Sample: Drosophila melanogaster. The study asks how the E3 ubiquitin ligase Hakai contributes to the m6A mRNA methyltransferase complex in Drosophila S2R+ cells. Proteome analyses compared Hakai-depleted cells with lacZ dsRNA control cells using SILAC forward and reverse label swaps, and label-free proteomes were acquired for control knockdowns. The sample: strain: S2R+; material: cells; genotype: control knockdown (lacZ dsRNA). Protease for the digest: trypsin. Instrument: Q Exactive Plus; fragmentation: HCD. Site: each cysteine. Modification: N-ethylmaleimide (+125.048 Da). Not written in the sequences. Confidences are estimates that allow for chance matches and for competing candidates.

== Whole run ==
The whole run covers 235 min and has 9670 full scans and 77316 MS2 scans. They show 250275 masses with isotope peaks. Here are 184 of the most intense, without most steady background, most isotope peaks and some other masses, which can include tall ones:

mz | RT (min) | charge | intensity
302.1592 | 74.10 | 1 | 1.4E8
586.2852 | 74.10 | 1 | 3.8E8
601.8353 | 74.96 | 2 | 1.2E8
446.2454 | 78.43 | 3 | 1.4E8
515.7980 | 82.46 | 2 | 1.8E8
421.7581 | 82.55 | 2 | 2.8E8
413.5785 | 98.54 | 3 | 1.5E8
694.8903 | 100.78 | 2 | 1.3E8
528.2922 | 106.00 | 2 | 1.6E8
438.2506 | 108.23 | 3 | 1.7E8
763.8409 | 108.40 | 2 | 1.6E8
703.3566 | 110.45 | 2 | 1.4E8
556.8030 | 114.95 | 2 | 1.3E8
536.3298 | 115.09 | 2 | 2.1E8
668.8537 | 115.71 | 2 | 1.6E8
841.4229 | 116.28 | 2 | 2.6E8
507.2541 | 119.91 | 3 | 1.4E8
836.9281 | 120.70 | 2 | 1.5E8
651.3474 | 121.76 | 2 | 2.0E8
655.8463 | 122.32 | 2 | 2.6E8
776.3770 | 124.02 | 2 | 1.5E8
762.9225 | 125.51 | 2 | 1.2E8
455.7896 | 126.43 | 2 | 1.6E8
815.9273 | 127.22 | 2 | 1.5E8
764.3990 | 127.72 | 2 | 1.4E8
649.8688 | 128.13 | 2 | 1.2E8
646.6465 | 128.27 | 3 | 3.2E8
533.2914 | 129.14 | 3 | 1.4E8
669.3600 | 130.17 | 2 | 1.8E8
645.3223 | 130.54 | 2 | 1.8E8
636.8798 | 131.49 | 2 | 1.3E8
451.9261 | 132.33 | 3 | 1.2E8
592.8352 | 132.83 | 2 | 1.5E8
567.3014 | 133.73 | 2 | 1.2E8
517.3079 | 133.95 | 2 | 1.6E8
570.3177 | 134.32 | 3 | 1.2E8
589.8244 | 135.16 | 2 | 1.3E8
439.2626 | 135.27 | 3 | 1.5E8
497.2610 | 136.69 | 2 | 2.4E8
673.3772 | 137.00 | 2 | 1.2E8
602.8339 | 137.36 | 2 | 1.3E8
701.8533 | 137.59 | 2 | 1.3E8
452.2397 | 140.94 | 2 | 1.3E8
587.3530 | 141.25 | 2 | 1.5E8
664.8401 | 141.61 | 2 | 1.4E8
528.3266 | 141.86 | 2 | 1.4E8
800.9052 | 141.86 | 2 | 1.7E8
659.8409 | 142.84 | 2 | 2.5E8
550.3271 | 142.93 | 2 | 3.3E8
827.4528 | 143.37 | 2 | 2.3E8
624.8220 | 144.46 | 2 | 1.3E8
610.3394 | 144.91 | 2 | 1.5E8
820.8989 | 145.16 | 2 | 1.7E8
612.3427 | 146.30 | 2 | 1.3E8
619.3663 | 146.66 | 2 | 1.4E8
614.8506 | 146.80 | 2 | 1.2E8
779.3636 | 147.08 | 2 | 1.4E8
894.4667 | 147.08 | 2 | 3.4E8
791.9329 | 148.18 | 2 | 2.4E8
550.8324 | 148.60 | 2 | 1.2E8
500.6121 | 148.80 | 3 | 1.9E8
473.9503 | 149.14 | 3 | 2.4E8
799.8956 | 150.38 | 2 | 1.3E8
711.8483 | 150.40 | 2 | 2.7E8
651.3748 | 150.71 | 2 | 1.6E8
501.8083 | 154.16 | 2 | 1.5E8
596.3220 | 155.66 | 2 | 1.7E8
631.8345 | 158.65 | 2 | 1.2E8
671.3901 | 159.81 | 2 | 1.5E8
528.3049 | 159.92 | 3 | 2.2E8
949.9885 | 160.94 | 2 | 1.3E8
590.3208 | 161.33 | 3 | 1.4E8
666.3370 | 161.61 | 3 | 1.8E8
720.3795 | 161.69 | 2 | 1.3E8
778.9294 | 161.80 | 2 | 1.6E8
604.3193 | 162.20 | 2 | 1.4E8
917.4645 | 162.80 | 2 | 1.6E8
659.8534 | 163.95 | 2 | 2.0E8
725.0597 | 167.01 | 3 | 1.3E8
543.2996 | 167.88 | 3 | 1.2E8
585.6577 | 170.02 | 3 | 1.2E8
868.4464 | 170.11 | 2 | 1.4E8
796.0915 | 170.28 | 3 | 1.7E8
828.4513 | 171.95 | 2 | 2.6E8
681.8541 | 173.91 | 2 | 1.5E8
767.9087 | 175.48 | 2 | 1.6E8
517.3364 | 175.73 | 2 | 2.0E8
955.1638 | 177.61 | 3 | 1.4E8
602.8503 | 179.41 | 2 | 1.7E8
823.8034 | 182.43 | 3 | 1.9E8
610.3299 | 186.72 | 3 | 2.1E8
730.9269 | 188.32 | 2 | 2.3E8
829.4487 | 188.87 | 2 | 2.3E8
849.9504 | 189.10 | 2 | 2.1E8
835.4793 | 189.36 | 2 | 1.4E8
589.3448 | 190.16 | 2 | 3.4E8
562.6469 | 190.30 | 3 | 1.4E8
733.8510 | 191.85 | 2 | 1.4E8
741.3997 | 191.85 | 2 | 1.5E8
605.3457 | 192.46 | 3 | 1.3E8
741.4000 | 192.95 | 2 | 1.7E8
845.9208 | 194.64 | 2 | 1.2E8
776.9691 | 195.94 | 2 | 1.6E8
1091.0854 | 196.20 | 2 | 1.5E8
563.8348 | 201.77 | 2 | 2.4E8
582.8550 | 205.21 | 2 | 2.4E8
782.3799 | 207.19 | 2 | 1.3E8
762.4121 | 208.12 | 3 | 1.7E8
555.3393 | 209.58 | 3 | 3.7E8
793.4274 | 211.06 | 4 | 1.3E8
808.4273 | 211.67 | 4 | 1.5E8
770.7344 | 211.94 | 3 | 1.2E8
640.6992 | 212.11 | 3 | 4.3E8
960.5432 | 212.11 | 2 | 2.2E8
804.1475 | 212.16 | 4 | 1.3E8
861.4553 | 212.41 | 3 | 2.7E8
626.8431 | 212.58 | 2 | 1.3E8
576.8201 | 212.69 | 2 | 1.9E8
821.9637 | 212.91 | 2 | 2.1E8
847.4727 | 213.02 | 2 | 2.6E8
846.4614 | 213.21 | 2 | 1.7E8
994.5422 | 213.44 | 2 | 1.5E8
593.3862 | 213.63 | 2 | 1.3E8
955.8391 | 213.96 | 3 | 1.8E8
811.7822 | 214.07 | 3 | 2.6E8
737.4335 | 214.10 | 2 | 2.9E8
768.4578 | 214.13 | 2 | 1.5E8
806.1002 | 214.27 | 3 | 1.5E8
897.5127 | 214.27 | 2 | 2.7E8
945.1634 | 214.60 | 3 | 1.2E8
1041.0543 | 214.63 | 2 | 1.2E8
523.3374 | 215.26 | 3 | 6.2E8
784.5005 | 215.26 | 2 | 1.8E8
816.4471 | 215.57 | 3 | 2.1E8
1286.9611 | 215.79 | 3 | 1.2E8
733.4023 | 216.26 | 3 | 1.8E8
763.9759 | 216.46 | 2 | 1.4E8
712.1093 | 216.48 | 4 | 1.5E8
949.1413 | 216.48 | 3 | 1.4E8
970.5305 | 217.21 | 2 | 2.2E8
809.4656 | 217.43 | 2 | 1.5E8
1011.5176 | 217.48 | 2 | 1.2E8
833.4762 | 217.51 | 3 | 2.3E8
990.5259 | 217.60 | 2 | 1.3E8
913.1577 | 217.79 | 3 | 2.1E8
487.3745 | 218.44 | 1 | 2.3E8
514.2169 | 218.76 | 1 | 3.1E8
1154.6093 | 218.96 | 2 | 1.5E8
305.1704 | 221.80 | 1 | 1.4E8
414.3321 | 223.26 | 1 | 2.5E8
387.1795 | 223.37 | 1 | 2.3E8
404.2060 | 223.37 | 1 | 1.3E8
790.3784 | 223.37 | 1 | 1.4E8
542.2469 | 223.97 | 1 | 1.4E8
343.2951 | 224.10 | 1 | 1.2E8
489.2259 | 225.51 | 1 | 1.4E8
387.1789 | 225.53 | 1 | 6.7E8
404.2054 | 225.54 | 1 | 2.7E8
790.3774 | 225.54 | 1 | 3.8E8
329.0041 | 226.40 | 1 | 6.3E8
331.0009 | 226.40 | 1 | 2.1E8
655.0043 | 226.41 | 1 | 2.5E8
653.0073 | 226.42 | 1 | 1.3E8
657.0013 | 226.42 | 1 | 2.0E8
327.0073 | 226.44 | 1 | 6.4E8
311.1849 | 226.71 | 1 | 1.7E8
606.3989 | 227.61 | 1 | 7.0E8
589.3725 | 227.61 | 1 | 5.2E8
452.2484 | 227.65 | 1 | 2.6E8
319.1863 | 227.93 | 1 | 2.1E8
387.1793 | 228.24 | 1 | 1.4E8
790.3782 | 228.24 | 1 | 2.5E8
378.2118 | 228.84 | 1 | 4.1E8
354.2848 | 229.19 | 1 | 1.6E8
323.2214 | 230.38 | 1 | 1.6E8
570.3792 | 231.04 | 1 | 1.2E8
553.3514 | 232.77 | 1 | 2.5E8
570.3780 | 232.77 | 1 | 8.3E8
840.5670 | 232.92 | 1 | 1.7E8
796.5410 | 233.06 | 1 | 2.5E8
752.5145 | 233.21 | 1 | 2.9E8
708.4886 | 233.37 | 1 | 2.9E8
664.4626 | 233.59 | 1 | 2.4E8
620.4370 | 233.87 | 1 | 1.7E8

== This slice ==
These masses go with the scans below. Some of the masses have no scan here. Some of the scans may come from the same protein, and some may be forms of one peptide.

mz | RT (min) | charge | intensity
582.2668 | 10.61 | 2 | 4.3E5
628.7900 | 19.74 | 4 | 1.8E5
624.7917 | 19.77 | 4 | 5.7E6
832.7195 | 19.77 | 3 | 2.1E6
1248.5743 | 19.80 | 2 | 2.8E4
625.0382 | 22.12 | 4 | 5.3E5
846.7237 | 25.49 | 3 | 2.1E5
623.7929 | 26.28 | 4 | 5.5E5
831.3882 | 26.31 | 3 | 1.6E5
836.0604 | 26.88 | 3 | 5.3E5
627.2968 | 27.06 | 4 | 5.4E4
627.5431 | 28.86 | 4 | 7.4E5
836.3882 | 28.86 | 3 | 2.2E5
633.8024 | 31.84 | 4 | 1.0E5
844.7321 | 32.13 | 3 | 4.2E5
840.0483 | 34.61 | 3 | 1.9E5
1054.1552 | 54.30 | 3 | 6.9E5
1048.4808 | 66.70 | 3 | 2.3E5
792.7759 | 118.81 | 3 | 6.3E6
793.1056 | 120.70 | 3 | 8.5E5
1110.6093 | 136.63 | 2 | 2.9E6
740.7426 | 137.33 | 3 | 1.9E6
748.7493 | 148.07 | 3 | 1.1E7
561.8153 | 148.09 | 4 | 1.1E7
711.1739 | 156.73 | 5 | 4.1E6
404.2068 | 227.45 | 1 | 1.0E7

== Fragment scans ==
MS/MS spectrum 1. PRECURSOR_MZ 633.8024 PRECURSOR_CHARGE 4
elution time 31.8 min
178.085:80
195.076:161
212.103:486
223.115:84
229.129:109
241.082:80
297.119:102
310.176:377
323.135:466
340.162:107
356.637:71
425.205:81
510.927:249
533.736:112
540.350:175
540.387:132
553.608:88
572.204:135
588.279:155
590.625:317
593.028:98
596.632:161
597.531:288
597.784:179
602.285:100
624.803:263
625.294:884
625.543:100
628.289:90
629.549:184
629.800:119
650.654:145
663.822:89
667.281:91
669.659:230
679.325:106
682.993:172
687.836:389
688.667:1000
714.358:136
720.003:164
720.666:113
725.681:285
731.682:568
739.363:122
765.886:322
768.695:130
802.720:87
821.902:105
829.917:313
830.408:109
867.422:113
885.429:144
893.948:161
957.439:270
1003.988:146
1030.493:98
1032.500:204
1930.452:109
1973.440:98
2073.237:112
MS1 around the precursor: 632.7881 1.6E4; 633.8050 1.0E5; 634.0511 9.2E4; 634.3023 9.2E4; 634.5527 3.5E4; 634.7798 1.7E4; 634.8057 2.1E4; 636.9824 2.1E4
Candidate sequences: {"(+26)-QGQEGGYQQRPPGQQQGGHQQGR": "70%"}
Source protein: Protein argonaute-2 (AGO2, Q9VUQ5), if the peptide is right
Fragment annotation: 688.667 (y(19)+++) | 731.682 (y(20)+++) | 212.103 (b(2)) | 323.135 (b(3)-NH3) | 687.836 (y(13)++) | 765.886 (y(14)++) | 829.917 (y(15)++) | 510.927 (y(14)+++) | 669.659 (y(18)+++) | 1032.500 (y(19)++) | 629.549 (p-NH3++++) | 195.076 (b(2)-NH3) | 893.948 (y(16)++) | 1003.988 (y(18)++) | 650.654 (y(17)+++) | 885.429 (y(16)-NH3++) | 739.363 (y(7)) | 629.800 (p-NH3++++ isotope) | 867.422 (y(8)) | 340.162 (b(3)) | 679.325 (y(13)-NH3++) | 553.608 (y(15)+++)

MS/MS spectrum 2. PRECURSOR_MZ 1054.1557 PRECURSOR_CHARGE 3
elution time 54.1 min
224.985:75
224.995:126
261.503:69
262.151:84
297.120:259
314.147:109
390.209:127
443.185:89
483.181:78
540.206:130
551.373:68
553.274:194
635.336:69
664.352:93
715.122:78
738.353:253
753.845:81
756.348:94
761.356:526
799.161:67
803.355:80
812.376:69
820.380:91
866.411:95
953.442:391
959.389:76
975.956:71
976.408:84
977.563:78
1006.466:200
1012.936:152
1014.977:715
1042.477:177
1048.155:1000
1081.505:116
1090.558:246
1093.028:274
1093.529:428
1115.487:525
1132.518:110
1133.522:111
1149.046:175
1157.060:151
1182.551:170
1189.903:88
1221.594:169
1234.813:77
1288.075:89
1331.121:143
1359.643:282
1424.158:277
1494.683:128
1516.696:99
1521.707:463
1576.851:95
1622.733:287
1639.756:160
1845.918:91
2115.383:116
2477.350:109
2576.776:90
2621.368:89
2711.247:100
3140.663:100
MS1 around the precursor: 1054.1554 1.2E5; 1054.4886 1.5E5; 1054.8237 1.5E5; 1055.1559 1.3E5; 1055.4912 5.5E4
Candidate sequences: {"QGQEGGYQQRPPGQQPNQTQSQGQYQSR": "99%"}
Source protein: Protein argonaute-2 (AGO2, Q9VUQ5)
Fragment annotation: 1048.155 (p-H2O+++) | 1014.977 (y(18)++) | 761.356 (y(13)++) | 1115.487 (b(10)-NH3) | 1521.707 (y(13)) | 1093.529 (y(19)++ isotope) | 953.442 (y(8)) | 1622.733 (b(15)-NH3) | 1359.643 (y(24)++) | 1424.158 (y(25)++) | 1093.028 (y(19)++) | 297.120 (b(3)-NH3) | 738.353 (y(6)) | 1006.466 (y(18)-NH3++) | 553.274 (y(4)) | 1182.551 (y(10)) | 1639.756 (b(15)) | 1157.060 (y(20)++) | 1331.121 (y(23)++) | 540.206 (b(6)-NH3) | 1494.683 (b(14)-NH3) | 390.209 (y(3)) | 1081.505 (y(9)) | 1133.522 (b(10) isotope) | 1132.518 (b(10)) | 314.147 (b(3)) | 1516.696 (y(27)++) | 866.411 (y(7)) | 756.348 (b(14)++) | 820.380 (b(15)++) | 443.185 (b(4)) | 262.151 (y(2)) | 976.408 (b(9)) | 483.181 (b(5)-NH3) | 959.389 (b(9)-NH3)

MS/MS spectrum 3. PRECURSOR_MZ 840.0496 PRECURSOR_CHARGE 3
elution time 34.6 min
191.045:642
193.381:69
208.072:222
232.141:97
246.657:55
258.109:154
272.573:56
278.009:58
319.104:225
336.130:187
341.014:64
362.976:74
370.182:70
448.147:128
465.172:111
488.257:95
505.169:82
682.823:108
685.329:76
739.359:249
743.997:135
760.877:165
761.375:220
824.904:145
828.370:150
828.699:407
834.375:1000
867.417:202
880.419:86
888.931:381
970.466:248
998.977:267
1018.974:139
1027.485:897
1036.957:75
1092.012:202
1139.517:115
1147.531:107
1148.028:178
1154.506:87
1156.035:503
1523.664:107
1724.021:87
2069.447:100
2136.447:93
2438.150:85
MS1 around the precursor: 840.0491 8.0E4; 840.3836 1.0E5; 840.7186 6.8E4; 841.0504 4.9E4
Candidate sequences: none found

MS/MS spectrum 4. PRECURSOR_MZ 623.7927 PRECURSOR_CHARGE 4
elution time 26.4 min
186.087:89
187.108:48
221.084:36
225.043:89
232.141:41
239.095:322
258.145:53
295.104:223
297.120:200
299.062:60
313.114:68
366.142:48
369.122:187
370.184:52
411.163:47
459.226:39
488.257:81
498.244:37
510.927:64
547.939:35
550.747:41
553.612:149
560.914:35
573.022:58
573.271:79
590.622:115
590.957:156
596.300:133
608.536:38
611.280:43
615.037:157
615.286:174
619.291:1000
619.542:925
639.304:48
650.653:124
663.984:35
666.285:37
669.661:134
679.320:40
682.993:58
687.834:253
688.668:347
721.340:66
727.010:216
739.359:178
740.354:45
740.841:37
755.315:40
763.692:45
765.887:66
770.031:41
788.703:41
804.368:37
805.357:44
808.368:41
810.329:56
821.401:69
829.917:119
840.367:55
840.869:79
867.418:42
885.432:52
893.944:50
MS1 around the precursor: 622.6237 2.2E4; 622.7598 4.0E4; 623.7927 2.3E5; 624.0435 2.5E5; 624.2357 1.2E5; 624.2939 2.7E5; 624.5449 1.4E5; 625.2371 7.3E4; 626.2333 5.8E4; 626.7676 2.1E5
Candidate sequences: {"QGQDGGYQQRPPGQQQGGHQQGR": "99%"}
Source protein: Protein argonaute-2 (AGO2, Q9VUQ5)
Fragment annotation: 619.291 (p-H2O++++) | 619.542 (p-NH3++++) | 688.668 (y(19)+++) | 687.834 (y(13)++) | 727.010 (y(20)+++) | 297.120 (b(3)-NH3) | 739.359 (y(7)) | 553.612 (y(15)+++) | 669.661 (y(18)+++) | 596.300 (y(16)+++) | 650.653 (y(17)+++) | 829.917 (y(15)++) | 186.087 (b(2)) | 488.257 (y(4)) | 821.401 (y(15)-NH3++) | 765.887 (y(14)++) | 510.927 (y(14)+++) | 885.432 (y(16)-NH3++) | 370.184 (y(7)++) | 893.944 (y(16)++) | 639.304 (y(12)++) | 411.163 (b(4)-H2O) | 867.418 (y(8)) | 550.747 (b(10)-H2O++) | 788.703 (y(22)+++) | 232.141 (y(2)) | 679.320 (y(13)-NH3++) | 498.244 (y(9)++) | 804.368 (b(15)-H2O++)

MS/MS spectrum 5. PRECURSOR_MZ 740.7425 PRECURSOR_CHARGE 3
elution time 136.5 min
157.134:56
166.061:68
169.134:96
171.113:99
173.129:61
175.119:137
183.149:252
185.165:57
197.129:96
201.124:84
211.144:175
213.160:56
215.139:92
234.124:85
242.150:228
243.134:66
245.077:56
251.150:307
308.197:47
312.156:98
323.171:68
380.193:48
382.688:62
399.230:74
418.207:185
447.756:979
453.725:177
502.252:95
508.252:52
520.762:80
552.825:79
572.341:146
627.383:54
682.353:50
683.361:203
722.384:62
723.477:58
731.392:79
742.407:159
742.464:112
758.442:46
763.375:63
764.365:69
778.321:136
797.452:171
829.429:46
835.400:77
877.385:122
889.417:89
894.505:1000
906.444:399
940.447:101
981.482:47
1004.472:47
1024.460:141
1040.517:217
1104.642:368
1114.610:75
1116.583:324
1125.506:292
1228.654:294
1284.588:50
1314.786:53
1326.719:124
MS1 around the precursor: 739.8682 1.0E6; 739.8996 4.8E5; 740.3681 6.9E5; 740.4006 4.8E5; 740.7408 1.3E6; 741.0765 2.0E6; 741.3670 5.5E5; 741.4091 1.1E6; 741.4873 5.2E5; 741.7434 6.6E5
Candidate sequences: {"GPPQQQQAAPLPLPPQPAGSIK": "90%"}
Source protein: Protein argonaute-2 (AGO2, Q9VUQ5)
Fragment annotation: 894.505 (y(9)) | 447.756 (y(9)++) | 906.444 (b(9)) | 1104.642 (y(11)) | 1116.583 (b(11)) | 183.149 (int(PL-CO)) | 211.144 (int(PL)) | 797.452 (y(8)) | 572.341 (y(6)) | 1326.719 (b(13)) | 889.417 (b(9)-NH3) | 234.124 (b(3)-H2O) | 201.124 (int(SI)) | 552.825 (y(11)++) | 835.400 (b(8)) | 399.230 (y(8)++) | 764.365 (b(7)) | 323.171 (int(PPQ)) | 173.129 (int(SI-CO)) | 1314.786 (y(13)) | 508.252 (b(5)) | 380.193 (b(4)) | 308.197 (int(PLP))

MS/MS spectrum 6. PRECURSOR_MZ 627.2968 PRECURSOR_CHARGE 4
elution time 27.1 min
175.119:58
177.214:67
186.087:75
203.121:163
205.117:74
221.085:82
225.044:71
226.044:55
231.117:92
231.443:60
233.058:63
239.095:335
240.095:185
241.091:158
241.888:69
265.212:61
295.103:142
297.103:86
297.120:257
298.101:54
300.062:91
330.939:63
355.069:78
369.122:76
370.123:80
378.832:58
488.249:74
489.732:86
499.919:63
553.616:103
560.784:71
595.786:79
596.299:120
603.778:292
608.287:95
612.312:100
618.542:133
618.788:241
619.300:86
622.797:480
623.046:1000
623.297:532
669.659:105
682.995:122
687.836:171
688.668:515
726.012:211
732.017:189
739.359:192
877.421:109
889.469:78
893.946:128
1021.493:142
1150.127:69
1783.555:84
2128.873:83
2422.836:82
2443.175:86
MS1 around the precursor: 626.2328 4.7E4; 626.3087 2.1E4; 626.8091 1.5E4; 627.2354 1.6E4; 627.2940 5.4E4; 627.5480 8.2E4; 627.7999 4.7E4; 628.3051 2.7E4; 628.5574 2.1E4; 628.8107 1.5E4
Candidate sequences: {"QGQEGGYQQRPPGQQQGGHQQGR": "90%"}
Source protein: Protein argonaute-2 (AGO2, Q9VUQ5)
Fragment annotation: 623.046 (p-NH3++++) | 623.297 (p-NH3++++ isotope) | 688.668 (y(19)+++) | 622.797 (p-H2O++++) | 297.120 (b(3)-NH3) | 739.359 (y(7)) | 687.836 (y(13)++) | 893.946 (y(16)++) | 596.299 (y(16)+++) | 669.659 (y(18)+++) | 553.616 (y(15)+++) | 608.287 (y(5)-NH3) | 489.732 (y(9)-NH3++) | 186.087 (b(2)) | 175.119 (y(1))

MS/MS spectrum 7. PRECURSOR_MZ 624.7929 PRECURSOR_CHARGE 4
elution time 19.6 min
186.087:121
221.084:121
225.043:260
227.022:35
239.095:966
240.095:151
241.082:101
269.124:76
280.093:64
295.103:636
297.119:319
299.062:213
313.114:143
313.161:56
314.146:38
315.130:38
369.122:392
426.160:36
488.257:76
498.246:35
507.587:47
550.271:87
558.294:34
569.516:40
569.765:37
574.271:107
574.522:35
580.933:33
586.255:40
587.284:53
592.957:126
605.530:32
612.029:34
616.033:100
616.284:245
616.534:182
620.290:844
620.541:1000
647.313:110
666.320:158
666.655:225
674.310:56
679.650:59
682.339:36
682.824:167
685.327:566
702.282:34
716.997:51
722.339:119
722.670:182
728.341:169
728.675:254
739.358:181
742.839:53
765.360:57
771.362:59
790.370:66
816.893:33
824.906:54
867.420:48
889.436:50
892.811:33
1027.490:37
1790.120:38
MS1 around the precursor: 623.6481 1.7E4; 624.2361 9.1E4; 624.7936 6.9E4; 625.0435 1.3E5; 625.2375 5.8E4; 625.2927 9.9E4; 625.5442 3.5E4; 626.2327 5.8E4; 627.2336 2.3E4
Candidate sequences: {"QGQEGGYQQRPSGQQQGGHQQGR": "99%"}
Source protein: Protein argonaute-2 (AGO2, Q9VUQ5)
Fragment annotation: 620.541 (p-NH3++++) | 620.290 (p-H2O++++) | 685.327 (y(19)+++) | 297.119 (b(3)-NH3) | 728.675 (y(20)+++ isotope) | 666.655 (y(18)+++ isotope) | 739.358 (y(7)) | 728.341 (y(20)+++) | 682.824 (y(13)++) | 666.320 (y(18)+++) | 592.957 (y(16)+++) | 186.087 (b(2)) | 722.339 (y(7)-NH3) | 647.313 (y(17)+++) | 550.271 (y(15)+++) | 488.257 (y(4)) | 313.161 (y(5)++) | 674.310 (y(13)-NH3++) | 824.906 (y(15)++) | 867.420 (y(8)) | 507.587 (y(14)+++) | 315.130 (int(GQE)) | 314.146 (b(3)) | 1027.490 (y(19)++) | 426.160 (b(4)-NH3) | 682.339 (y(6)) | 498.246 (y(9)++) | 702.282 (b(7)-H2O)

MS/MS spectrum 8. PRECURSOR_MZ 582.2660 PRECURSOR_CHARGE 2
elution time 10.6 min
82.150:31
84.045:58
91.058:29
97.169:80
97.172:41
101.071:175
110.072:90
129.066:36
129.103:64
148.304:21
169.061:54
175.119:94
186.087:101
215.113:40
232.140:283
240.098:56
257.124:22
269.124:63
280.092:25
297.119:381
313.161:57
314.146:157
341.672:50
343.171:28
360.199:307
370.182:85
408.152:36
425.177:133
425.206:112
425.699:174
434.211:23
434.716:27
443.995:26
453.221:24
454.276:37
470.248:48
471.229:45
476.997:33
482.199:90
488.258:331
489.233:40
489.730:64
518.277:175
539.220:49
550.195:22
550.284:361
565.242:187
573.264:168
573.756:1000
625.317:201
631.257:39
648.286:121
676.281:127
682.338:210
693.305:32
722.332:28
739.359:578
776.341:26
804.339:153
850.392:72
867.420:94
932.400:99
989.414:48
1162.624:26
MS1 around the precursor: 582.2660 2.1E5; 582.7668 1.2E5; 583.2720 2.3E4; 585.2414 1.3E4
Candidate sequences: {"(pyro)-QGQQGGHQQGR": "99%"}
Source protein: Protein argonaute-2 (AGO2, Q9VUQ5)
Fragment annotation: 573.756 (p-NH3++) | 739.359 (y(7)) | 297.119 (b(3)) | 488.258 (y(4)) | 360.199 (y(3)) | 232.140 (y(2)) | 682.338 (y(6)) | 625.317 (y(5)) | 101.071 (Imm-Q) | 425.699 (y(8)-NH3++) | 573.264 (p-H2O++) | 314.146 (int(GQQ)) | 804.339 (b(8)) | 425.177 (b(4)) | 676.281 (b(7)) | 648.286 (a(7)) | 186.087 (int(GQ)) | 932.400 (b(9)) | 175.119 (y(1)) | 867.420 (y(8)) | 110.072 (Imm-H) | 482.199 (b(5)) | 370.182 (y(7)++) | 850.392 (y(8)-NH3) | 489.730 (y(9)-NH3++) | 269.124 (a(3)) | 84.045 (a(1)) | 313.161 (y(5)++) | 169.061 (b(2)) | 341.672 (y(6)++) | 539.220 (b(6)) | 989.414 (b(10)) | 470.248 (y(4)-H2O) | 471.229 (y(4)-NH3) | 215.113 (y(2)-NH3) | 408.152 (b(4)-NH3) | 343.171 (y(3)-NH3) | 722.332 (y(7)-NH3) | 776.341 (a(8)) | 280.092 (b(3)-NH3) | 434.211 (y(8)++) | 257.124 (int(QQ))

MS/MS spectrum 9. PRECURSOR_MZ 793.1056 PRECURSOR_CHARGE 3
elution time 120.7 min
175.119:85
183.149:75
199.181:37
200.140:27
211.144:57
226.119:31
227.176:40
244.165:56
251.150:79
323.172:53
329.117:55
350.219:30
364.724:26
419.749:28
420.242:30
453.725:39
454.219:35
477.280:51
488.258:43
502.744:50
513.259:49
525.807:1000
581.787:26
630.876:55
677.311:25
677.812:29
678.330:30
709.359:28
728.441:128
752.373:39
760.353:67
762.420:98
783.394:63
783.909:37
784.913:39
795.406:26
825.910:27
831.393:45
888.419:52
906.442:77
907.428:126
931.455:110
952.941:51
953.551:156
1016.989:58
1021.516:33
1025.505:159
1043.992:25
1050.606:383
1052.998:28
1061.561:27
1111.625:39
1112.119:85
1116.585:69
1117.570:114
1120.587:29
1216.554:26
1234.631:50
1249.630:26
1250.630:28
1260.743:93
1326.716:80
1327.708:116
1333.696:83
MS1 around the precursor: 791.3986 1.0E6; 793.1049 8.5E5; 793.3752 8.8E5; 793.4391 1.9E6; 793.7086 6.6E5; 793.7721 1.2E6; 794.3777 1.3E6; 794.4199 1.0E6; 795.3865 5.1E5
Candidate sequences: {"GPPQQQQ(deam)AAPLPLPPQPAGSIKR": "25%", "GPPQQQ(deam)QAAPLPLPPQPAGSIKR": "20%", "GPPQQ(deam)QQAAPLPLPPQPAGSIKR": "20%", "GPPQ(deam)QQQAAPLPLPPQPAGSIKR": "20%"}
Source protein: Protein argonaute-2 (AGO2, Q9VUQ5)
Fragment annotation, assuming the first: 525.807 (y(10)++) | 1050.606 (y(10)) | 953.551 (y(9)) | 728.441 (y(7)) | 907.428 (b(9)) | 1327.708 (b(13)) | 1117.570 (b(11)) | 1260.743 (y(12)) | 1112.119 (y(21)++) | 175.119 (y(1)) | 183.149 (int(PL-CO)) | 211.144 (int(PL)) | 630.876 (y(12)++) | 323.172 (int(PPQ)) | 477.280 (y(9)++) | 226.119 (int(PQ)) | 420.242 (y(8)-NH3++) | 419.749 (y(8)-H2O++) | 200.140 (y(3)-NH3++) | 364.724 (y(7)++)

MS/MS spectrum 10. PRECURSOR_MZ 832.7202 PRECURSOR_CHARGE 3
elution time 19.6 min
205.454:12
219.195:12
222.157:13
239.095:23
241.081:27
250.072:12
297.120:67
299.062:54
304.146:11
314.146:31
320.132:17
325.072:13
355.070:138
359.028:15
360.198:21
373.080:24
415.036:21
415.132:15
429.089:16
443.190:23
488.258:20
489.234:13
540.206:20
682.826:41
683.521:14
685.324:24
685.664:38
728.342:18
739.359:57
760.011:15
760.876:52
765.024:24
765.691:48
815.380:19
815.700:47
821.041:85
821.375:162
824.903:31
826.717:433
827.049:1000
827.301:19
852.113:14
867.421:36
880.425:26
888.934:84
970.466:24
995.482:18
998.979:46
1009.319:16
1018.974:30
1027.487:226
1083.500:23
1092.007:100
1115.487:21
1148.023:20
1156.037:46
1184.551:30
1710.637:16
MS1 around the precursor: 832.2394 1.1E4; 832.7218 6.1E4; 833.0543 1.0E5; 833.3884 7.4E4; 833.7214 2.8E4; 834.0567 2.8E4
Same neutral mass as scan 7, at another charge and at about the same time. The peaks in common include scan 7's b(3), y(4), y(7), y(8), y(13)++, y(15)++, y(19)++ and y(20)+++.
Candidate sequences: {"QGQEGGYQQRPSGQQQGGHQQGR": "99%"}
Source protein: Protein argonaute-2 (AGO2, Q9VUQ5)
Fragment annotation: 827.049 (p-NH3+++) | 826.717 (p-H2O+++) | 1027.487 (y(19)++) | 1092.007 (y(20)++) | 888.934 (y(16)++) | 297.120 (b(3)-NH3) | 739.359 (y(7)) | 760.876 (y(14)++) | 998.979 (y(18)++) | 1156.037 (y(21)++) | 682.826 (y(13)++) | 867.421 (y(8)) | 824.903 (y(15)++) | 314.146 (b(3)) | 1184.551 (y(22)++) | 1018.974 (y(19)-NH3++) | 880.425 (y(16)-NH3++) | 970.466 (y(17)++) | 443.190 (b(4)) | 1083.500 (y(20)-NH3++) | 1115.487 (b(10)-NH3) | 360.198 (y(3)) | 488.258 (y(4)) | 540.206 (b(6)-NH3) | 815.380 (b(15)++) | 995.482 (y(9)) | 728.342 (y(20)+++)

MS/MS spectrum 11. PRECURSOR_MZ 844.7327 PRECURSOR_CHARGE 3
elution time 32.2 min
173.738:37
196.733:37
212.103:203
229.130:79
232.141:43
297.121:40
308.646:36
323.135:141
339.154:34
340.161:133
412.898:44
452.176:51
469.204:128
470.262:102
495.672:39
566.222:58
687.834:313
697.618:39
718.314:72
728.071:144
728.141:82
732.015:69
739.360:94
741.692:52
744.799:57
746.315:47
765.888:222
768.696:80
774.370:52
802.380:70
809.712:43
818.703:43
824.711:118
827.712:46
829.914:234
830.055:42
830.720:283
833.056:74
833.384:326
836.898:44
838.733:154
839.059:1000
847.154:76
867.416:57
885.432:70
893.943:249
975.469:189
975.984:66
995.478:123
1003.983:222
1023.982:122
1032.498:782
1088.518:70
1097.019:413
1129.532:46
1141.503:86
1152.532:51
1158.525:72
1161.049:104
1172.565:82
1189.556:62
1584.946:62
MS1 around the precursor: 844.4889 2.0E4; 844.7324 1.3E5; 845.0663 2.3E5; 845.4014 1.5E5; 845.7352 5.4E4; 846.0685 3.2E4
Relative to scan 6, the neutral mass is about 26.02 Da heavier. Recurring here: scan 6's y(7), y(13)++ and y(16)++. Shifted by that mass: scan 6's b(2) to 212.103.
Candidate sequences: {"(+26)-QGQEGGYQQRPPGQQQGGHQQGR": "85%"}
Source protein: Protein argonaute-2 (AGO2, Q9VUQ5)
Fragment annotation: 839.059 (p-NH3+++) | 1032.498 (y(19)++) | 1097.019 (y(20)++) | 833.384 (b(15)++) | 687.834 (y(13)++) | 893.943 (y(16)++) | 829.914 (y(15)++) | 765.888 (y(14)++) | 1003.983 (y(18)++) | 212.103 (b(2)) | 975.469 (y(17)++) | 838.733 (p-H2O+++) | 323.135 (b(3)-NH3) | 340.161 (b(3)) | 469.204 (b(4)) | 995.478 (y(9)) | 1023.982 (y(19)-NH3++) | 1161.049 (y(21)++) | 739.360 (y(7)) | 1141.503 (b(10)-NH3) | 718.314 (a(7)) | 1158.525 (b(10)) | 885.432 (y(16)-NH3++) | 1189.556 (y(22)++) | 566.222 (b(6)-NH3) | 867.416 (y(8)) | 774.370 (y(21)+++) | 1152.532 (y(21)-NH3++) | 452.176 (b(4)-NH3) | 746.315 (b(7)) | 232.141 (y(2))

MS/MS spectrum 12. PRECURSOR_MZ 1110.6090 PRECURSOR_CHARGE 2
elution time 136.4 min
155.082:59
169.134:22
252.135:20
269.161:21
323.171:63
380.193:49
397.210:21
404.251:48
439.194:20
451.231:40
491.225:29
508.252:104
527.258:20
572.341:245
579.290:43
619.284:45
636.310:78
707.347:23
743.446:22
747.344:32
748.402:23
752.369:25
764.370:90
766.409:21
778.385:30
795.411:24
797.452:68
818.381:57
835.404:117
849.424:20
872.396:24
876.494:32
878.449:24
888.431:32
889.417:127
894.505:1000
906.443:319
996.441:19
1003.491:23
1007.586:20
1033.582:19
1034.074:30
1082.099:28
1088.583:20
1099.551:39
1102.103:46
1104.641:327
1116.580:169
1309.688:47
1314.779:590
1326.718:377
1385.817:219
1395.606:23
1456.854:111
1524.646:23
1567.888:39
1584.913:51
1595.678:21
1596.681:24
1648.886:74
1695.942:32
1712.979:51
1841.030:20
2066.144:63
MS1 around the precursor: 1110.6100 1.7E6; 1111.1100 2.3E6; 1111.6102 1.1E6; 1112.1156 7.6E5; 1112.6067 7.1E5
The same neutral mass as scan 5, at another charge and at about the same time. Shared peaks include scan 5's b(9), b(11), b(13), y(6), y(8), y(9), y(11) and y(13).
Candidate sequences: {"GPPQQQQAAPLPLPPQPAGSIK": "99%"}
Source protein: Protein argonaute-2 (AGO2, Q9VUQ5)
Fragment annotation: 894.505 (y(9)) | 1314.779 (y(13)) | 1326.718 (b(13)) | 1104.641 (y(11)) | 906.443 (b(9)) | 572.341 (y(6)) | 1385.817 (y(14)) | 1116.580 (b(11)) | 889.417 (b(9)-NH3) | 835.404 (b(8)) | 1456.854 (y(15)) | 508.252 (b(5)) | 764.370 (b(7)) | 636.310 (b(6)) | 1648.886 (b(16)) | 797.452 (y(8)) | 2066.144 (y(20)) | 323.171 (int(PPQ)) | 155.082 (b(2)) | 818.381 (b(8)-NH3) | 1712.979 (y(17)) | 1584.913 (y(16)) | 380.193 (b(4)) | 404.251 (y(4)) | 1309.688 (b(13)-NH3) | 1102.103 (p-NH3++) | 619.284 (b(6)-NH3) | 579.290 (int(PPQQQ)) | 451.231 (int(PPQQ)) | 1099.551 (b(11)-NH3) | 1567.888 (y(16)-NH3) | 888.431 (b(9)-H2O) | 876.494 (y(9)-H2O) | 747.344 (b(7)-NH3) | 1695.942 (y(17)-NH3) | 491.225 (b(5)-NH3) | 1082.099 (y(21)++) | 878.449 (a(9)) | 707.347 (int(PPQQQQ)) | 1003.491 (b(10)) | 252.135 (b(3)) | 1007.586 (y(10)) | 1841.030 (y(18)) | 1088.583 (a(11)) | 1033.582 (y(20)++)

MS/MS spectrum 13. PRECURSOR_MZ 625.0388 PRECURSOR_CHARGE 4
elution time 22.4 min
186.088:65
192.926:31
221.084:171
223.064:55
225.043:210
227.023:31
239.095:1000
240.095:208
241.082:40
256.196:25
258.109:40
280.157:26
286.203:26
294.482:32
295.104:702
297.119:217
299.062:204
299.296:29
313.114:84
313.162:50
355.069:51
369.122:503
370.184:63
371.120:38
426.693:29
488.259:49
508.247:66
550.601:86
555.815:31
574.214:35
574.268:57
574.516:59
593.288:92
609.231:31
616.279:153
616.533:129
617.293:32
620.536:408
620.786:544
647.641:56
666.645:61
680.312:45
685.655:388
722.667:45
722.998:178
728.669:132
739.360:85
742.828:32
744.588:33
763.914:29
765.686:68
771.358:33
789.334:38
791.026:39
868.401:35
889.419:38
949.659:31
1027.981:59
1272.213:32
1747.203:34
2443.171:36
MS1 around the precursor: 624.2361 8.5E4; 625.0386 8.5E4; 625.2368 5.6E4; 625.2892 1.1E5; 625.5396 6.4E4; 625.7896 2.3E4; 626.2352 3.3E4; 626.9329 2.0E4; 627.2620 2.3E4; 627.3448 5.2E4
Relative to scan 7, this peptide measures about 0.98 Da heavier. Recurring here: scan 7's b(2), y(4), y(5)++ and y(7). Shifted by that mass, divided by the ion's charge: that scan's y(8) to 868.401, y(15)+++ to 550.601, y(16)+++ to 593.288, y(17)+++ to 647.641, y(18)+++ to 666.645.
Candidate sequences: {"QGQEGGYQQRPSGQQQ(deam)GGHQQGR": "80%"}
Source protein: Protein argonaute-2 (AGO2, Q9VUQ5), if the peptide is right
Fragment annotation: 620.786 (p-NH3++++) | 620.536 (p-H2O++++) | 685.655 (y(19)+++) | 297.119 (b(3)-NH3) | 728.669 (y(20)+++) | 593.288 (y(16)+++) | 550.601 (y(15)+++) | 739.360 (y(7)) | 186.088 (b(2)) | 370.184 (y(7)++) | 666.645 (y(18)+++) | 1027.981 (y(19)++) | 647.641 (y(17)+++) | 313.162 (y(5)++) | 488.259 (y(4)) | 889.419 (y(16)++) | 868.401 (y(8)) | 771.358 (y(21)+++) | 742.828 (b(14)-NH3++)

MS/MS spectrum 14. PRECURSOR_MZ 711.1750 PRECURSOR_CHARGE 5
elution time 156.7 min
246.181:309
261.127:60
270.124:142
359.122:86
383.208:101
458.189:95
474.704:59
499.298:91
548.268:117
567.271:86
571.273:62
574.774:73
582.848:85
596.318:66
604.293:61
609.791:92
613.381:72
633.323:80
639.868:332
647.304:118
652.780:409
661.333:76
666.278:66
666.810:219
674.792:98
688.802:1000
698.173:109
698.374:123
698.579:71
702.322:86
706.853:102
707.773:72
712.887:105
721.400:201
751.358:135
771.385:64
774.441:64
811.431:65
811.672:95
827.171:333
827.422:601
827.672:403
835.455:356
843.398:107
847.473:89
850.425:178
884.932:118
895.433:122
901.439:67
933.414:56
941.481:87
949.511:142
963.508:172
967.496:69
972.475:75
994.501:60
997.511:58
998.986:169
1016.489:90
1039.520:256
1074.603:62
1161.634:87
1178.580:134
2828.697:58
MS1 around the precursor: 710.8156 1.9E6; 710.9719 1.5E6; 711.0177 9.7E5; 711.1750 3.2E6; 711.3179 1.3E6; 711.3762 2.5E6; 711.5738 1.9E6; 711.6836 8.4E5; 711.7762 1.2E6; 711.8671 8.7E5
Candidate sequences: {"RGTIGKPGQVGINYLDLDLSKM(ox)PSVAYHYDVK with an M+1 precursor": "90%"}
Source protein: Protein argonaute-2 (AGO2, Q9VUQ5)
Fragment annotation: 827.422 (y(14)++) | 835.455 (b(16)++) | 639.868 (b(13)++) | 246.181 (y(2)) | 721.400 (b(14)++) | 998.986 (y(17)++) | 949.511 (b(18)++) | 1178.580 (y(10)) | 698.374 (p-CH4SO^5 isotope) | 895.433 (y(7)) | 884.932 (y(15)++) | 698.173 (p-CH4SO^5) | 712.887 (b(14)-NH3++) | 941.481 (y(16)++) | 582.848 (b(12)++) | 661.333 (y(5)) | 613.381 (b(6)) | 698.579 (p-CH4SO^5 2nd isotope) | 994.501 (y(8))

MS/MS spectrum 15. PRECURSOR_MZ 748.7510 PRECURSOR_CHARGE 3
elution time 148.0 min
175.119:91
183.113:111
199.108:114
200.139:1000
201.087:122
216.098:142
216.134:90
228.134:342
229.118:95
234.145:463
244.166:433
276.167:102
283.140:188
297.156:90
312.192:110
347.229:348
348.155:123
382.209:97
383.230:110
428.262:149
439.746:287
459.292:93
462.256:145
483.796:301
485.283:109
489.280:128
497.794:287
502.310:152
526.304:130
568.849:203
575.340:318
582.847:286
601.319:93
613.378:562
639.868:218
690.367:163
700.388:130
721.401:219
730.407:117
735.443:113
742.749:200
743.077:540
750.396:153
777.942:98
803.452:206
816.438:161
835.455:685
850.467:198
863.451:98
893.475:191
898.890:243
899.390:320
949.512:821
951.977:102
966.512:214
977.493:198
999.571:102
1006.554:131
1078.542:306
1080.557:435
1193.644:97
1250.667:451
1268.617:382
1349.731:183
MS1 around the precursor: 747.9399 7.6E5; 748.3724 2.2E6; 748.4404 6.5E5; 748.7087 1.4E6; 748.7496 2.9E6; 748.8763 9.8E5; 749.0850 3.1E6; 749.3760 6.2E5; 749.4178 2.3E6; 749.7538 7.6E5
Candidate sequences: {"RGTIGKPGQVGINYLDLDLSK": "99%"}
Source protein: Protein argonaute-2 (AGO2, Q9VUQ5)
Fragment annotation: 200.139 (int(QV-CO)) | 949.512 (b(18)++) | 835.455 (b(16)++) | 613.378 (b(6)) | 743.077 (p-NH3+++) | 234.145 (y(2)) | 1250.667 (y(11)) | 1080.557 (y(9)) | 347.229 (y(3)) | 228.134 (int(QV)) | 575.340 (y(5)) | 497.794 (b(10)++) | 439.746 (b(9)-NH3++) | 582.847 (b(12)++) | 721.401 (b(14)++) | 639.868 (b(13)++) | 966.512 (y(8)) | 803.452 (y(7)) | 742.749 (p-H2O+++) | 283.140 (int(PGQ)) | 1349.731 (y(12)) | 690.367 (y(6)) | 816.438 (y(15)++) | 428.262 (b(4)) | 462.256 (y(4)) | 526.304 (b(11)++) | 489.280 (b(10)-NH3++) | 485.283 (b(5)) | 777.942 (b(15)++) | 382.209 (int(PGQV)) | 1193.644 (y(10)) | 229.118 (int(LD)) | 216.134 (y(2)-H2O)

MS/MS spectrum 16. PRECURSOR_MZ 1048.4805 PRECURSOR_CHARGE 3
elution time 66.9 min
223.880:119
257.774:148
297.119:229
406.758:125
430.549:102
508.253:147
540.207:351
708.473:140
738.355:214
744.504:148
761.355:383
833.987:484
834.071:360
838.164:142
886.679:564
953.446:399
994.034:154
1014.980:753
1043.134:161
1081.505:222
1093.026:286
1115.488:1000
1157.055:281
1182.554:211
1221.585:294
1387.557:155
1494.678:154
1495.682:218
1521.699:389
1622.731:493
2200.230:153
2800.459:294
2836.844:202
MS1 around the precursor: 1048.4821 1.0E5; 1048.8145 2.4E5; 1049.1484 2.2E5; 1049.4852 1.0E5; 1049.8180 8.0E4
Compared with scan 2, this peptide measures about 17.03 Da lighter. Recurring here: scan 2's y(8), y(9), y(10), y(13), y(13)++, y(18)++, y(19)++ and y(20)++. Shifted by that mass: scan 2's b(3) to 297.119, b(10) to 1115.488, b(15) to 1622.731.
Candidate sequences: {"(pyro)-QGQEGGYQQRPPGQQPNQTQSQGQYQSR": "90%"}
Source protein: Protein argonaute-2 (AGO2, Q9VUQ5)
Fragment annotation: 1115.488 (b(10)) | 1014.980 (y(18)++) | 1622.731 (b(15)) | 953.446 (y(8)) | 1521.699 (y(13)) | 761.355 (y(13)++) | 540.207 (b(6)) | 1093.026 (y(19)++) | 1157.055 (y(20)++) | 297.119 (b(3)) | 1081.505 (y(9)) | 1495.682 (b(14) isotope) | 738.355 (y(6)) | 1182.554 (y(10)) | 1494.678 (b(14)) | 508.253 (int(PPGQQ))

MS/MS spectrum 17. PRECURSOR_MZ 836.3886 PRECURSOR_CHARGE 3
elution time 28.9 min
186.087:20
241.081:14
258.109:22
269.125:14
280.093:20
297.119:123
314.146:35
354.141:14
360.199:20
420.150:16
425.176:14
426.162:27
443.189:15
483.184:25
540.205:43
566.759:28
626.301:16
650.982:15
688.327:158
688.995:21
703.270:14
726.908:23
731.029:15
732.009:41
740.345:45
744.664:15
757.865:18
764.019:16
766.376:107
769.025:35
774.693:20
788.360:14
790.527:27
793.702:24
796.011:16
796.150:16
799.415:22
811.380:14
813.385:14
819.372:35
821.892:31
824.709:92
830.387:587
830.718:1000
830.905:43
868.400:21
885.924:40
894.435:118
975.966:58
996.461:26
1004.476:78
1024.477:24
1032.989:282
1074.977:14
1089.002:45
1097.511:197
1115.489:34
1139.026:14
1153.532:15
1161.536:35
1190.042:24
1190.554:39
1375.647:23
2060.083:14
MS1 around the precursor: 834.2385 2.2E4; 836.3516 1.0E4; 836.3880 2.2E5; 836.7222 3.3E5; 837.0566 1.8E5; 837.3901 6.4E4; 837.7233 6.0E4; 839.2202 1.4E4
Candidate sequences: {"QGQEGGYQQRPPGQQQGGHEQGR": "99%"}
Source protein: Protein argonaute-2 (AGO2, Q9VUQ5)
Fragment annotation: 830.718 (p-NH3+++) | 830.387 (p-H2O+++) | 1032.989 (y(19)++) | 1097.511 (y(20)++) | 688.327 (y(13)++) | 297.119 (b(3)-NH3) | 894.435 (y(16)++) | 766.376 (y(14)++) | 1004.476 (y(18)++) | 975.966 (y(17)++) | 1089.002 (y(20)-NH3++) | 740.345 (y(7)) | 540.205 (b(6)-NH3) | 732.009 (y(20)+++) | 885.924 (y(16)-NH3++) | 1190.554 (y(22)++ isotope) | 314.146 (b(3)) | 1161.536 (y(21)++) | 1115.489 (b(10)-NH3) | 821.892 (y(15)-NH3++) | 566.759 (b(10)++) | 426.162 (b(4)-NH3) | 996.461 (y(9)) | 483.184 (b(5)-NH3) | 1024.477 (y(19)-NH3++) | 793.702 (y(22)+++) | 1190.042 (y(22)++) | 1375.647 (y(13)) | 258.109 (int(QE)) | 868.400 (y(8)) | 774.693 (y(21)+++) | 360.199 (y(3)) | 186.087 (b(2)) | 757.865 (y(14)-NH3++) | 626.301 (y(5)) | 443.189 (b(4)) | 811.380 (b(15)-H2O++) | 425.176 (b(4)-H2O) | 703.270 (b(7)-NH3)

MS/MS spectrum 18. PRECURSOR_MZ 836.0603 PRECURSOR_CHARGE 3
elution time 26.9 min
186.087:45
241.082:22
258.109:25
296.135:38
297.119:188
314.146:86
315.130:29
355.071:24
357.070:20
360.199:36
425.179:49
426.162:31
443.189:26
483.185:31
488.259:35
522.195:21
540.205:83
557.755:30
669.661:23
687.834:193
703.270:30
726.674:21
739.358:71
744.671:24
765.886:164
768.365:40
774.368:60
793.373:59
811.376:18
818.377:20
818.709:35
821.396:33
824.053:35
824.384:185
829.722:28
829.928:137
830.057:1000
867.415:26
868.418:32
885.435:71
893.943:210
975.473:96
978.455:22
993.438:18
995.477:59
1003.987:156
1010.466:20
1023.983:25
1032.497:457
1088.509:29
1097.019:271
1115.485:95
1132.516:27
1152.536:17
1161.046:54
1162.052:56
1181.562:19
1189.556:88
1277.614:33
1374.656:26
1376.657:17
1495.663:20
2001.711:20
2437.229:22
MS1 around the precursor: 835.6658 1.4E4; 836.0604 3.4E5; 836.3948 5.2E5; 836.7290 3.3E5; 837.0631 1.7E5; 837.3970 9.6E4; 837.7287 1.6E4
Same neutral mass as scan 6, in a different charge state and at about the same time. Recurring here: that scan's b(2), y(7), y(13)++ and y(16)++.
Candidate sequences: {"QGQEGGYQQRPPGQQQGGHQQGR": "99%"}
Source protein: Protein argonaute-2 (AGO2, Q9VUQ5)
Fragment annotation: 830.057 (p-H2O+++) | 1032.497 (y(19)++) | 1097.019 (y(20)++) | 893.943 (y(16)++) | 687.834 (y(13)++) | 297.119 (b(3)-NH3) | 765.886 (y(14)++) | 1003.987 (y(18)++) | 975.473 (y(17)++) | 1115.485 (b(10)-NH3) | 1189.556 (y(22)++) | 314.146 (b(3)) | 540.205 (b(6)-NH3) | 739.358 (y(7)) | 885.435 (y(16)-NH3++) | 774.368 (y(21)+++) | 995.477 (y(9)) | 793.373 (y(22)+++) | 1161.046 (y(21)++) | 425.179 (b(4)-H2O) | 186.087 (b(2)) | 296.135 (b(3)-H2O) | 360.199 (y(3)) | 488.259 (y(4)) | 821.396 (y(15)-NH3++) | 1277.614 (y(12)) | 426.162 (b(4)-NH3) | 483.185 (b(5)-NH3) | 557.755 (b(10)-H2O++) | 703.270 (b(7)-NH3) | 315.130 (int(GQE)) | 1088.509 (y(20)-NH3++) | 1132.516 (b(10)) | 443.189 (b(4)) | 867.415 (y(8)) | 1374.656 (y(13)) | 258.109 (int(QE)) | 1023.983 (y(19)-NH3++) | 978.455 (y(9)-NH3) | 811.376 (b(15)-H2O++) | 1152.536 (y(21)-NH3++)

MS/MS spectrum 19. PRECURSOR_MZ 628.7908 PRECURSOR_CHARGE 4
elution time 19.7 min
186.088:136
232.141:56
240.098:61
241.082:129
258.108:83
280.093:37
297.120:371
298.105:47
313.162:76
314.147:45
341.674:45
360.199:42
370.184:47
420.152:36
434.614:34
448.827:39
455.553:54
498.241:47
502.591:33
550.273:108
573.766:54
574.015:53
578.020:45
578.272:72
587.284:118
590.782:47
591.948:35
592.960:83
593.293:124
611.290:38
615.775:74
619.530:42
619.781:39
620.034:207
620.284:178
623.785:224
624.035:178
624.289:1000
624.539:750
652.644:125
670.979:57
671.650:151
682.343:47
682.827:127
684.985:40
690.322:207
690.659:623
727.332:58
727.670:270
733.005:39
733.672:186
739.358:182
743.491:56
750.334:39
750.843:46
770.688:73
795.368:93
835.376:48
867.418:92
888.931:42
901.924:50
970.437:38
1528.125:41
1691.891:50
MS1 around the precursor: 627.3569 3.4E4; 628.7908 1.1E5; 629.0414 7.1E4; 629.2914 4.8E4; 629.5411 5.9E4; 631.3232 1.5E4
Candidate sequences: no reliable match

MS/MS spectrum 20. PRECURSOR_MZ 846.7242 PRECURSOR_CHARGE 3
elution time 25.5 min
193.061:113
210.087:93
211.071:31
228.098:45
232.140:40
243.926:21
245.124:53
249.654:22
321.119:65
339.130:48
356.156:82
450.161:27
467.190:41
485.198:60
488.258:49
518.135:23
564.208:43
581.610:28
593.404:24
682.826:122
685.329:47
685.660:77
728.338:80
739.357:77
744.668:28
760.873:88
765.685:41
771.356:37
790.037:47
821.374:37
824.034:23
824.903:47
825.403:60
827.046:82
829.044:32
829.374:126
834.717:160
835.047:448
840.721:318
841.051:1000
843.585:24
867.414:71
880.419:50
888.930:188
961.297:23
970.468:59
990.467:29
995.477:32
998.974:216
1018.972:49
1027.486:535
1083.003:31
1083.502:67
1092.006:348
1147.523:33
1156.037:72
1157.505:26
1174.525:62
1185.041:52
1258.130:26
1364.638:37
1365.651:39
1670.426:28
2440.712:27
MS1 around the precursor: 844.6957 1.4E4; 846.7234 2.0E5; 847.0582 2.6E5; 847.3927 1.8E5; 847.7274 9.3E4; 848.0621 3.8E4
Relative to scan 7, this peptide measures about 42.01 Da heavier. Shared peaks include that scan's y(4), y(7), y(8), y(13)++, y(15)++, y(19)++ and y(20)+++. Shifted by that mass: scan 7's b(2) to 228.098, b(3) to 356.156.
Candidate sequences: {"(ac)-QGQEGGYQQRPSGQQQGGHQQGR": "75%"}
Source protein: Protein argonaute-2 (AGO2, Q9VUQ5), if the peptide is right
Fragment annotation: 841.051 (p-NH3+++) | 1027.486 (y(19)++) | 1092.006 (y(20)++) | 840.721 (p-H2O+++) | 998.974 (y(18)++) | 888.930 (y(16)++) | 682.826 (y(13)++) | 210.087 (b(2)-H2O) | 760.873 (y(14)++) | 356.156 (b(3)) | 728.338 (y(20)+++) | 739.357 (y(7)) | 1156.037 (y(21)++) | 867.414 (y(8)) | 1083.502 (y(20)-NH3++) | 1174.525 (b(10)) | 825.403 (y(15)++ isotope) | 485.198 (b(4)) | 970.468 (y(17)++) | 880.419 (y(16)-NH3++) | 1018.972 (y(19)-NH3++) | 488.258 (y(4)) | 339.130 (b(3)-NH3) | 824.903 (y(15)++) | 790.037 (y(22)+++) | 228.098 (b(2)) | 467.190 (b(4)-H2O) | 232.140 (y(2)) | 1365.651 (y(13) isotope) | 1364.638 (y(13)) | 1147.523 (y(21)-NH3++) | 995.477 (y(9)) | 211.071 (b(2)-NH3) | 1083.003 (y(20)-H2O++) | 990.467 (y(18)-NH3++) | 1157.505 (b(10)-NH3)

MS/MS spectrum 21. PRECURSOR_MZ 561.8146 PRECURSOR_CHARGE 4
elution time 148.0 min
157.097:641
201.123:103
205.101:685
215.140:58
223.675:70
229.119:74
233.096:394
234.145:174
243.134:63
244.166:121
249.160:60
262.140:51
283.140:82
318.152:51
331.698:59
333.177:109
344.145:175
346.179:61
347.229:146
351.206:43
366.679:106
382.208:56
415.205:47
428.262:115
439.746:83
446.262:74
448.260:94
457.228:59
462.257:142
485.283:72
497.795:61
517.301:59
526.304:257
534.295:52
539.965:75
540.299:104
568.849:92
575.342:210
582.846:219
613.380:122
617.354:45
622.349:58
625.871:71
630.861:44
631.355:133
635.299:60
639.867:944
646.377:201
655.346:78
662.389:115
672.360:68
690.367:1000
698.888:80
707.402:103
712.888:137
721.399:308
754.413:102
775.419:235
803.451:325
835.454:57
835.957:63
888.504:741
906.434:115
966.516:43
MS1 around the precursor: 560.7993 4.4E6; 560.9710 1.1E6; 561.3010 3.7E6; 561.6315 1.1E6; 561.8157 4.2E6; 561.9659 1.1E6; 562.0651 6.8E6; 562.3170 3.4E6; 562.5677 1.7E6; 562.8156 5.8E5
The same neutral mass as scan 15, at another charge and at about the same time. The peaks in common include that scan's b(16)++, y(2), y(3), y(4), y(5), y(6), y(7) and y(8).
Candidate sequences: {"RGTIGKPGQVGINYLDLDLSK": "99%"}
Source protein: Protein argonaute-2 (AGO2, Q9VUQ5)
Fragment annotation: 690.367 (y(6)) | 639.867 (b(13)++) | 157.097 (int(VG)) | 803.451 (y(7)) | 721.399 (b(14)++) | 526.304 (b(11)++) | 582.846 (b(12)++) | 575.342 (y(5)) | 344.145 (int(DLD)) | 234.145 (y(2)) | 347.229 (y(3)) | 462.257 (y(4)) | 712.888 (b(14)-NH3++) | 631.355 (b(13)-NH3++) | 613.380 (b(6)) | 428.262 (b(4)) | 201.123 (int(LS)) | 448.260 (b(9)++) | 439.746 (b(9)-NH3++) | 283.140 (int(PGQ)) | 229.119 (int(LD)) | 485.283 (b(5)) | 672.360 (y(6)-H2O) | 835.957 (b(16)++ isotope) | 497.795 (b(10)++) | 517.301 (b(11)-H2O++) | 457.228 (int(LDLD)) | 215.140 (int(TI)) | 835.454 (b(16)++) | 382.208 (int(PGQV)) | 630.861 (b(13)-H2O++) | 966.516 (y(8)) | 351.206 (b(11)+++)

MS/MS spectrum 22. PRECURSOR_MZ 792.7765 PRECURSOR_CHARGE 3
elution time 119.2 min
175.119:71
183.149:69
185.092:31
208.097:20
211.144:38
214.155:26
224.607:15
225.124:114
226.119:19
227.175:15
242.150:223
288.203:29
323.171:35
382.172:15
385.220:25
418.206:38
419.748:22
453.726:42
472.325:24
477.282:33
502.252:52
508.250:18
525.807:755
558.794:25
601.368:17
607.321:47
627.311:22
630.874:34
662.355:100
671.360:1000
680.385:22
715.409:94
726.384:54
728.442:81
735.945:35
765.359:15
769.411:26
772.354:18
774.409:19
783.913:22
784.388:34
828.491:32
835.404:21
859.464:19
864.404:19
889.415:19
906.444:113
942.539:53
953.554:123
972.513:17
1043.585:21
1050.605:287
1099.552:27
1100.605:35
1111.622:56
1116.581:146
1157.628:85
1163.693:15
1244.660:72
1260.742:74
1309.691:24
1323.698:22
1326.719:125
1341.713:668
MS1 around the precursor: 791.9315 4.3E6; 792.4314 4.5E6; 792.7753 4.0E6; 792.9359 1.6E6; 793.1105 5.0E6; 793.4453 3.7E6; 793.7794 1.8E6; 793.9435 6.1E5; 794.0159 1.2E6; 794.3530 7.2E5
Relative to scan 5, this peptide measures about 156.10 Da heavier. Shared peaks include scan 5's b(5), b(8), b(9), b(11) and b(13). Moved by the same mass, divided by the ion's charge: that scan's y(6) to 728.442 (y(7) here), y(8) to 953.554 (y(9) here), y(8)++ to 477.282 (y(9)++ here), y(9) to 1050.605 (y(10) here), y(9)++ to 525.807 (y(10)++ here).
Candidate sequences: {"GPPQQQQAAPLPLPPQPAGSIKR": "90%"}
Source protein: Protein argonaute-2 (AGO2, Q9VUQ5)
Fragment annotation: 525.807 (y(10)++) | 1050.605 (y(10)) | 1116.581 (b(11)) | 1326.719 (b(13)) | 953.554 (y(9)) | 906.444 (b(9)) | 728.442 (y(7)) | 1260.742 (y(12)) | 175.119 (y(1)) | 1111.622 (y(21)++) | 323.171 (int(PPQ)) | 735.945 (y(14)++) | 630.874 (y(12)++) | 477.282 (y(9)++) | 1099.552 (b(11)-NH3) | 1309.691 (b(13)-NH3) | 419.748 (y(8)-H2O++) | 835.404 (b(8)) | 226.119 (int(PAG)) | 889.415 (b(9)-NH3) | 508.250 (b(5)) | 1163.693 (y(11))

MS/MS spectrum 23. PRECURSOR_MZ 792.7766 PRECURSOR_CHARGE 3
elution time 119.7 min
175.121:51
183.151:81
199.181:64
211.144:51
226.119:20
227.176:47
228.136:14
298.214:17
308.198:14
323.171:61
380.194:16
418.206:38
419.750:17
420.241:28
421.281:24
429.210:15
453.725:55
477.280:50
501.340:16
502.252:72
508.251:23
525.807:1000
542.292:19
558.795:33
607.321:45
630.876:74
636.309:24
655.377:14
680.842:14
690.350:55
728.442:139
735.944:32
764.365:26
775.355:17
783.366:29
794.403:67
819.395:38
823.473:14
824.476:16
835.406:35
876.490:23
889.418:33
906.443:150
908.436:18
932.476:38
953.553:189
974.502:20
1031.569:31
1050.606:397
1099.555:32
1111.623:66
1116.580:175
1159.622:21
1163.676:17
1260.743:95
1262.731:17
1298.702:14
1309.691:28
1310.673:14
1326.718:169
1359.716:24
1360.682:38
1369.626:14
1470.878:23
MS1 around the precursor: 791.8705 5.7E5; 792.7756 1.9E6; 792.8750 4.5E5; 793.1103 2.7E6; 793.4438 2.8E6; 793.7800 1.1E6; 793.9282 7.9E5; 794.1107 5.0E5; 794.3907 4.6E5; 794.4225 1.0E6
Same precursor as scan 22 and at about the same time. The peaks in common include scan 22's y(9), y(9)++, y(10), y(10)++, y(12), y(12)++, y(14)++ and y(21)++.
Candidate sequences: {"GPPQQQQAAPLPLPPQPAGSIKR": "95%"}
Source protein: Protein argonaute-2 (AGO2, Q9VUQ5)
Fragment annotation: 525.807 (y(10)++) | 1050.606 (y(10)) | 953.553 (y(9)) | 1116.580 (b(11)) | 1326.718 (b(13)) | 906.443 (b(9)) | 728.442 (y(7)) | 1260.743 (y(12)) | 183.151 (int(PL-CO)) | 630.876 (y(12)++) | 1111.623 (y(21)++) | 323.171 (int(PPQ)) | 175.121 (y(1)) | 211.144 (int(PL)) | 477.280 (y(9)++) | 835.406 (b(8)) | 889.418 (b(9)-NH3) | 1099.555 (b(11)-NH3) | 735.944 (y(14)++) | 420.241 (y(8)-NH3++) | 1309.691 (b(13)-NH3) | 764.365 (b(7)) | 421.281 (int(PLPL)) | 636.309 (b(6)) | 508.251 (b(5)) | 1470.878 (y(14)) | 226.119 (int(PQ)) | 419.750 (y(8)-H2O++) | 380.194 (b(4)) | 308.198 (int(PLP))

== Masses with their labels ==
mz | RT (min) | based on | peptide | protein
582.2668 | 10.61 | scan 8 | (pyro)-QGQQGGHQQGR | AGO2
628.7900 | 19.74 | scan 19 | unassigned | -
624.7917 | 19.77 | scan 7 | QGQEGGYQQRPSGQQQGGHQQGR | AGO2
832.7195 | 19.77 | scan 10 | QGQEGGYQQRPSGQQQGGHQQGR | AGO2
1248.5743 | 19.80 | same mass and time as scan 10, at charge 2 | QGQEGGYQQRPSGQQQGGHQQGR | AGO2
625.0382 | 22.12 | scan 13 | QGQEGGYQQRPSGQQQ(deam)GGHQQGR (uncertain) | AGO2, if the peptide is right
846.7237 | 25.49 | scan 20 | (ac)-QGQEGGYQQRPSGQQQGGHQQGR (uncertain) | AGO2, if the peptide is right
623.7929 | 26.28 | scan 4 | QGQDGGYQQRPPGQQQGGHQQGR | AGO2
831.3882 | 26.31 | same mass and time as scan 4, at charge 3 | QGQDGGYQQRPPGQQQGGHQQGR | AGO2
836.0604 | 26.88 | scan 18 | QGQEGGYQQRPPGQQQGGHQQGR | AGO2
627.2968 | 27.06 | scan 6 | QGQEGGYQQRPPGQQQGGHQQGR | AGO2
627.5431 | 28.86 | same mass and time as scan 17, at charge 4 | QGQEGGYQQRPPGQQQGGHEQGR | AGO2
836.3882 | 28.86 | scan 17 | QGQEGGYQQRPPGQQQGGHEQGR | AGO2
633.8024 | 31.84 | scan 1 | (+26)-QGQEGGYQQRPPGQQQGGHQQGR (uncertain) | AGO2, if the peptide is right
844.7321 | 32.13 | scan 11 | (+26)-QGQEGGYQQRPPGQQQGGHQQGR | AGO2
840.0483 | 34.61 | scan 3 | unassigned | -
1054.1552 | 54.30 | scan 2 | QGQEGGYQQRPPGQQPNQTQSQGQYQSR | AGO2
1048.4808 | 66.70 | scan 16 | (pyro)-QGQEGGYQQRPPGQQPNQTQSQGQYQSR | AGO2
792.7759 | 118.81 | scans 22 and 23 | GPPQQQQAAPLPLPPQPAGSIKR | AGO2
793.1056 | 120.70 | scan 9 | GPPQQQQ(deam)AAPLPLPPQPAGSIKR (site uncertain) | AGO2
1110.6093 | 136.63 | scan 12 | GPPQQQQAAPLPLPPQPAGSIK | AGO2
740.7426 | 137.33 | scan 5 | GPPQQQQAAPLPLPPQPAGSIK | AGO2
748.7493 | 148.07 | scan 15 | RGTIGKPGQVGINYLDLDLSK | AGO2
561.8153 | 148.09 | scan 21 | RGTIGKPGQVGINYLDLDLSK | AGO2
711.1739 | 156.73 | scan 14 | RGTIGKPGQVGINYLDLDLSKM(ox)PSVAYHYDVK with an M+1 precursor | AGO2
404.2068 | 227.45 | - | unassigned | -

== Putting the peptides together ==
- Scans 2, 4, 5, 6, 7, 8, 9, 10, 11, 12, 14, 15, 16, 17, 18, 21, 22 and 23: 10 peptides of Protein argonaute-2 (AGO2, Q9VUQ5). These scans cover residues 116-195, 265-287 and 357-438 of its 1214 residues. Scans 1, 13 and 20 may belong here too.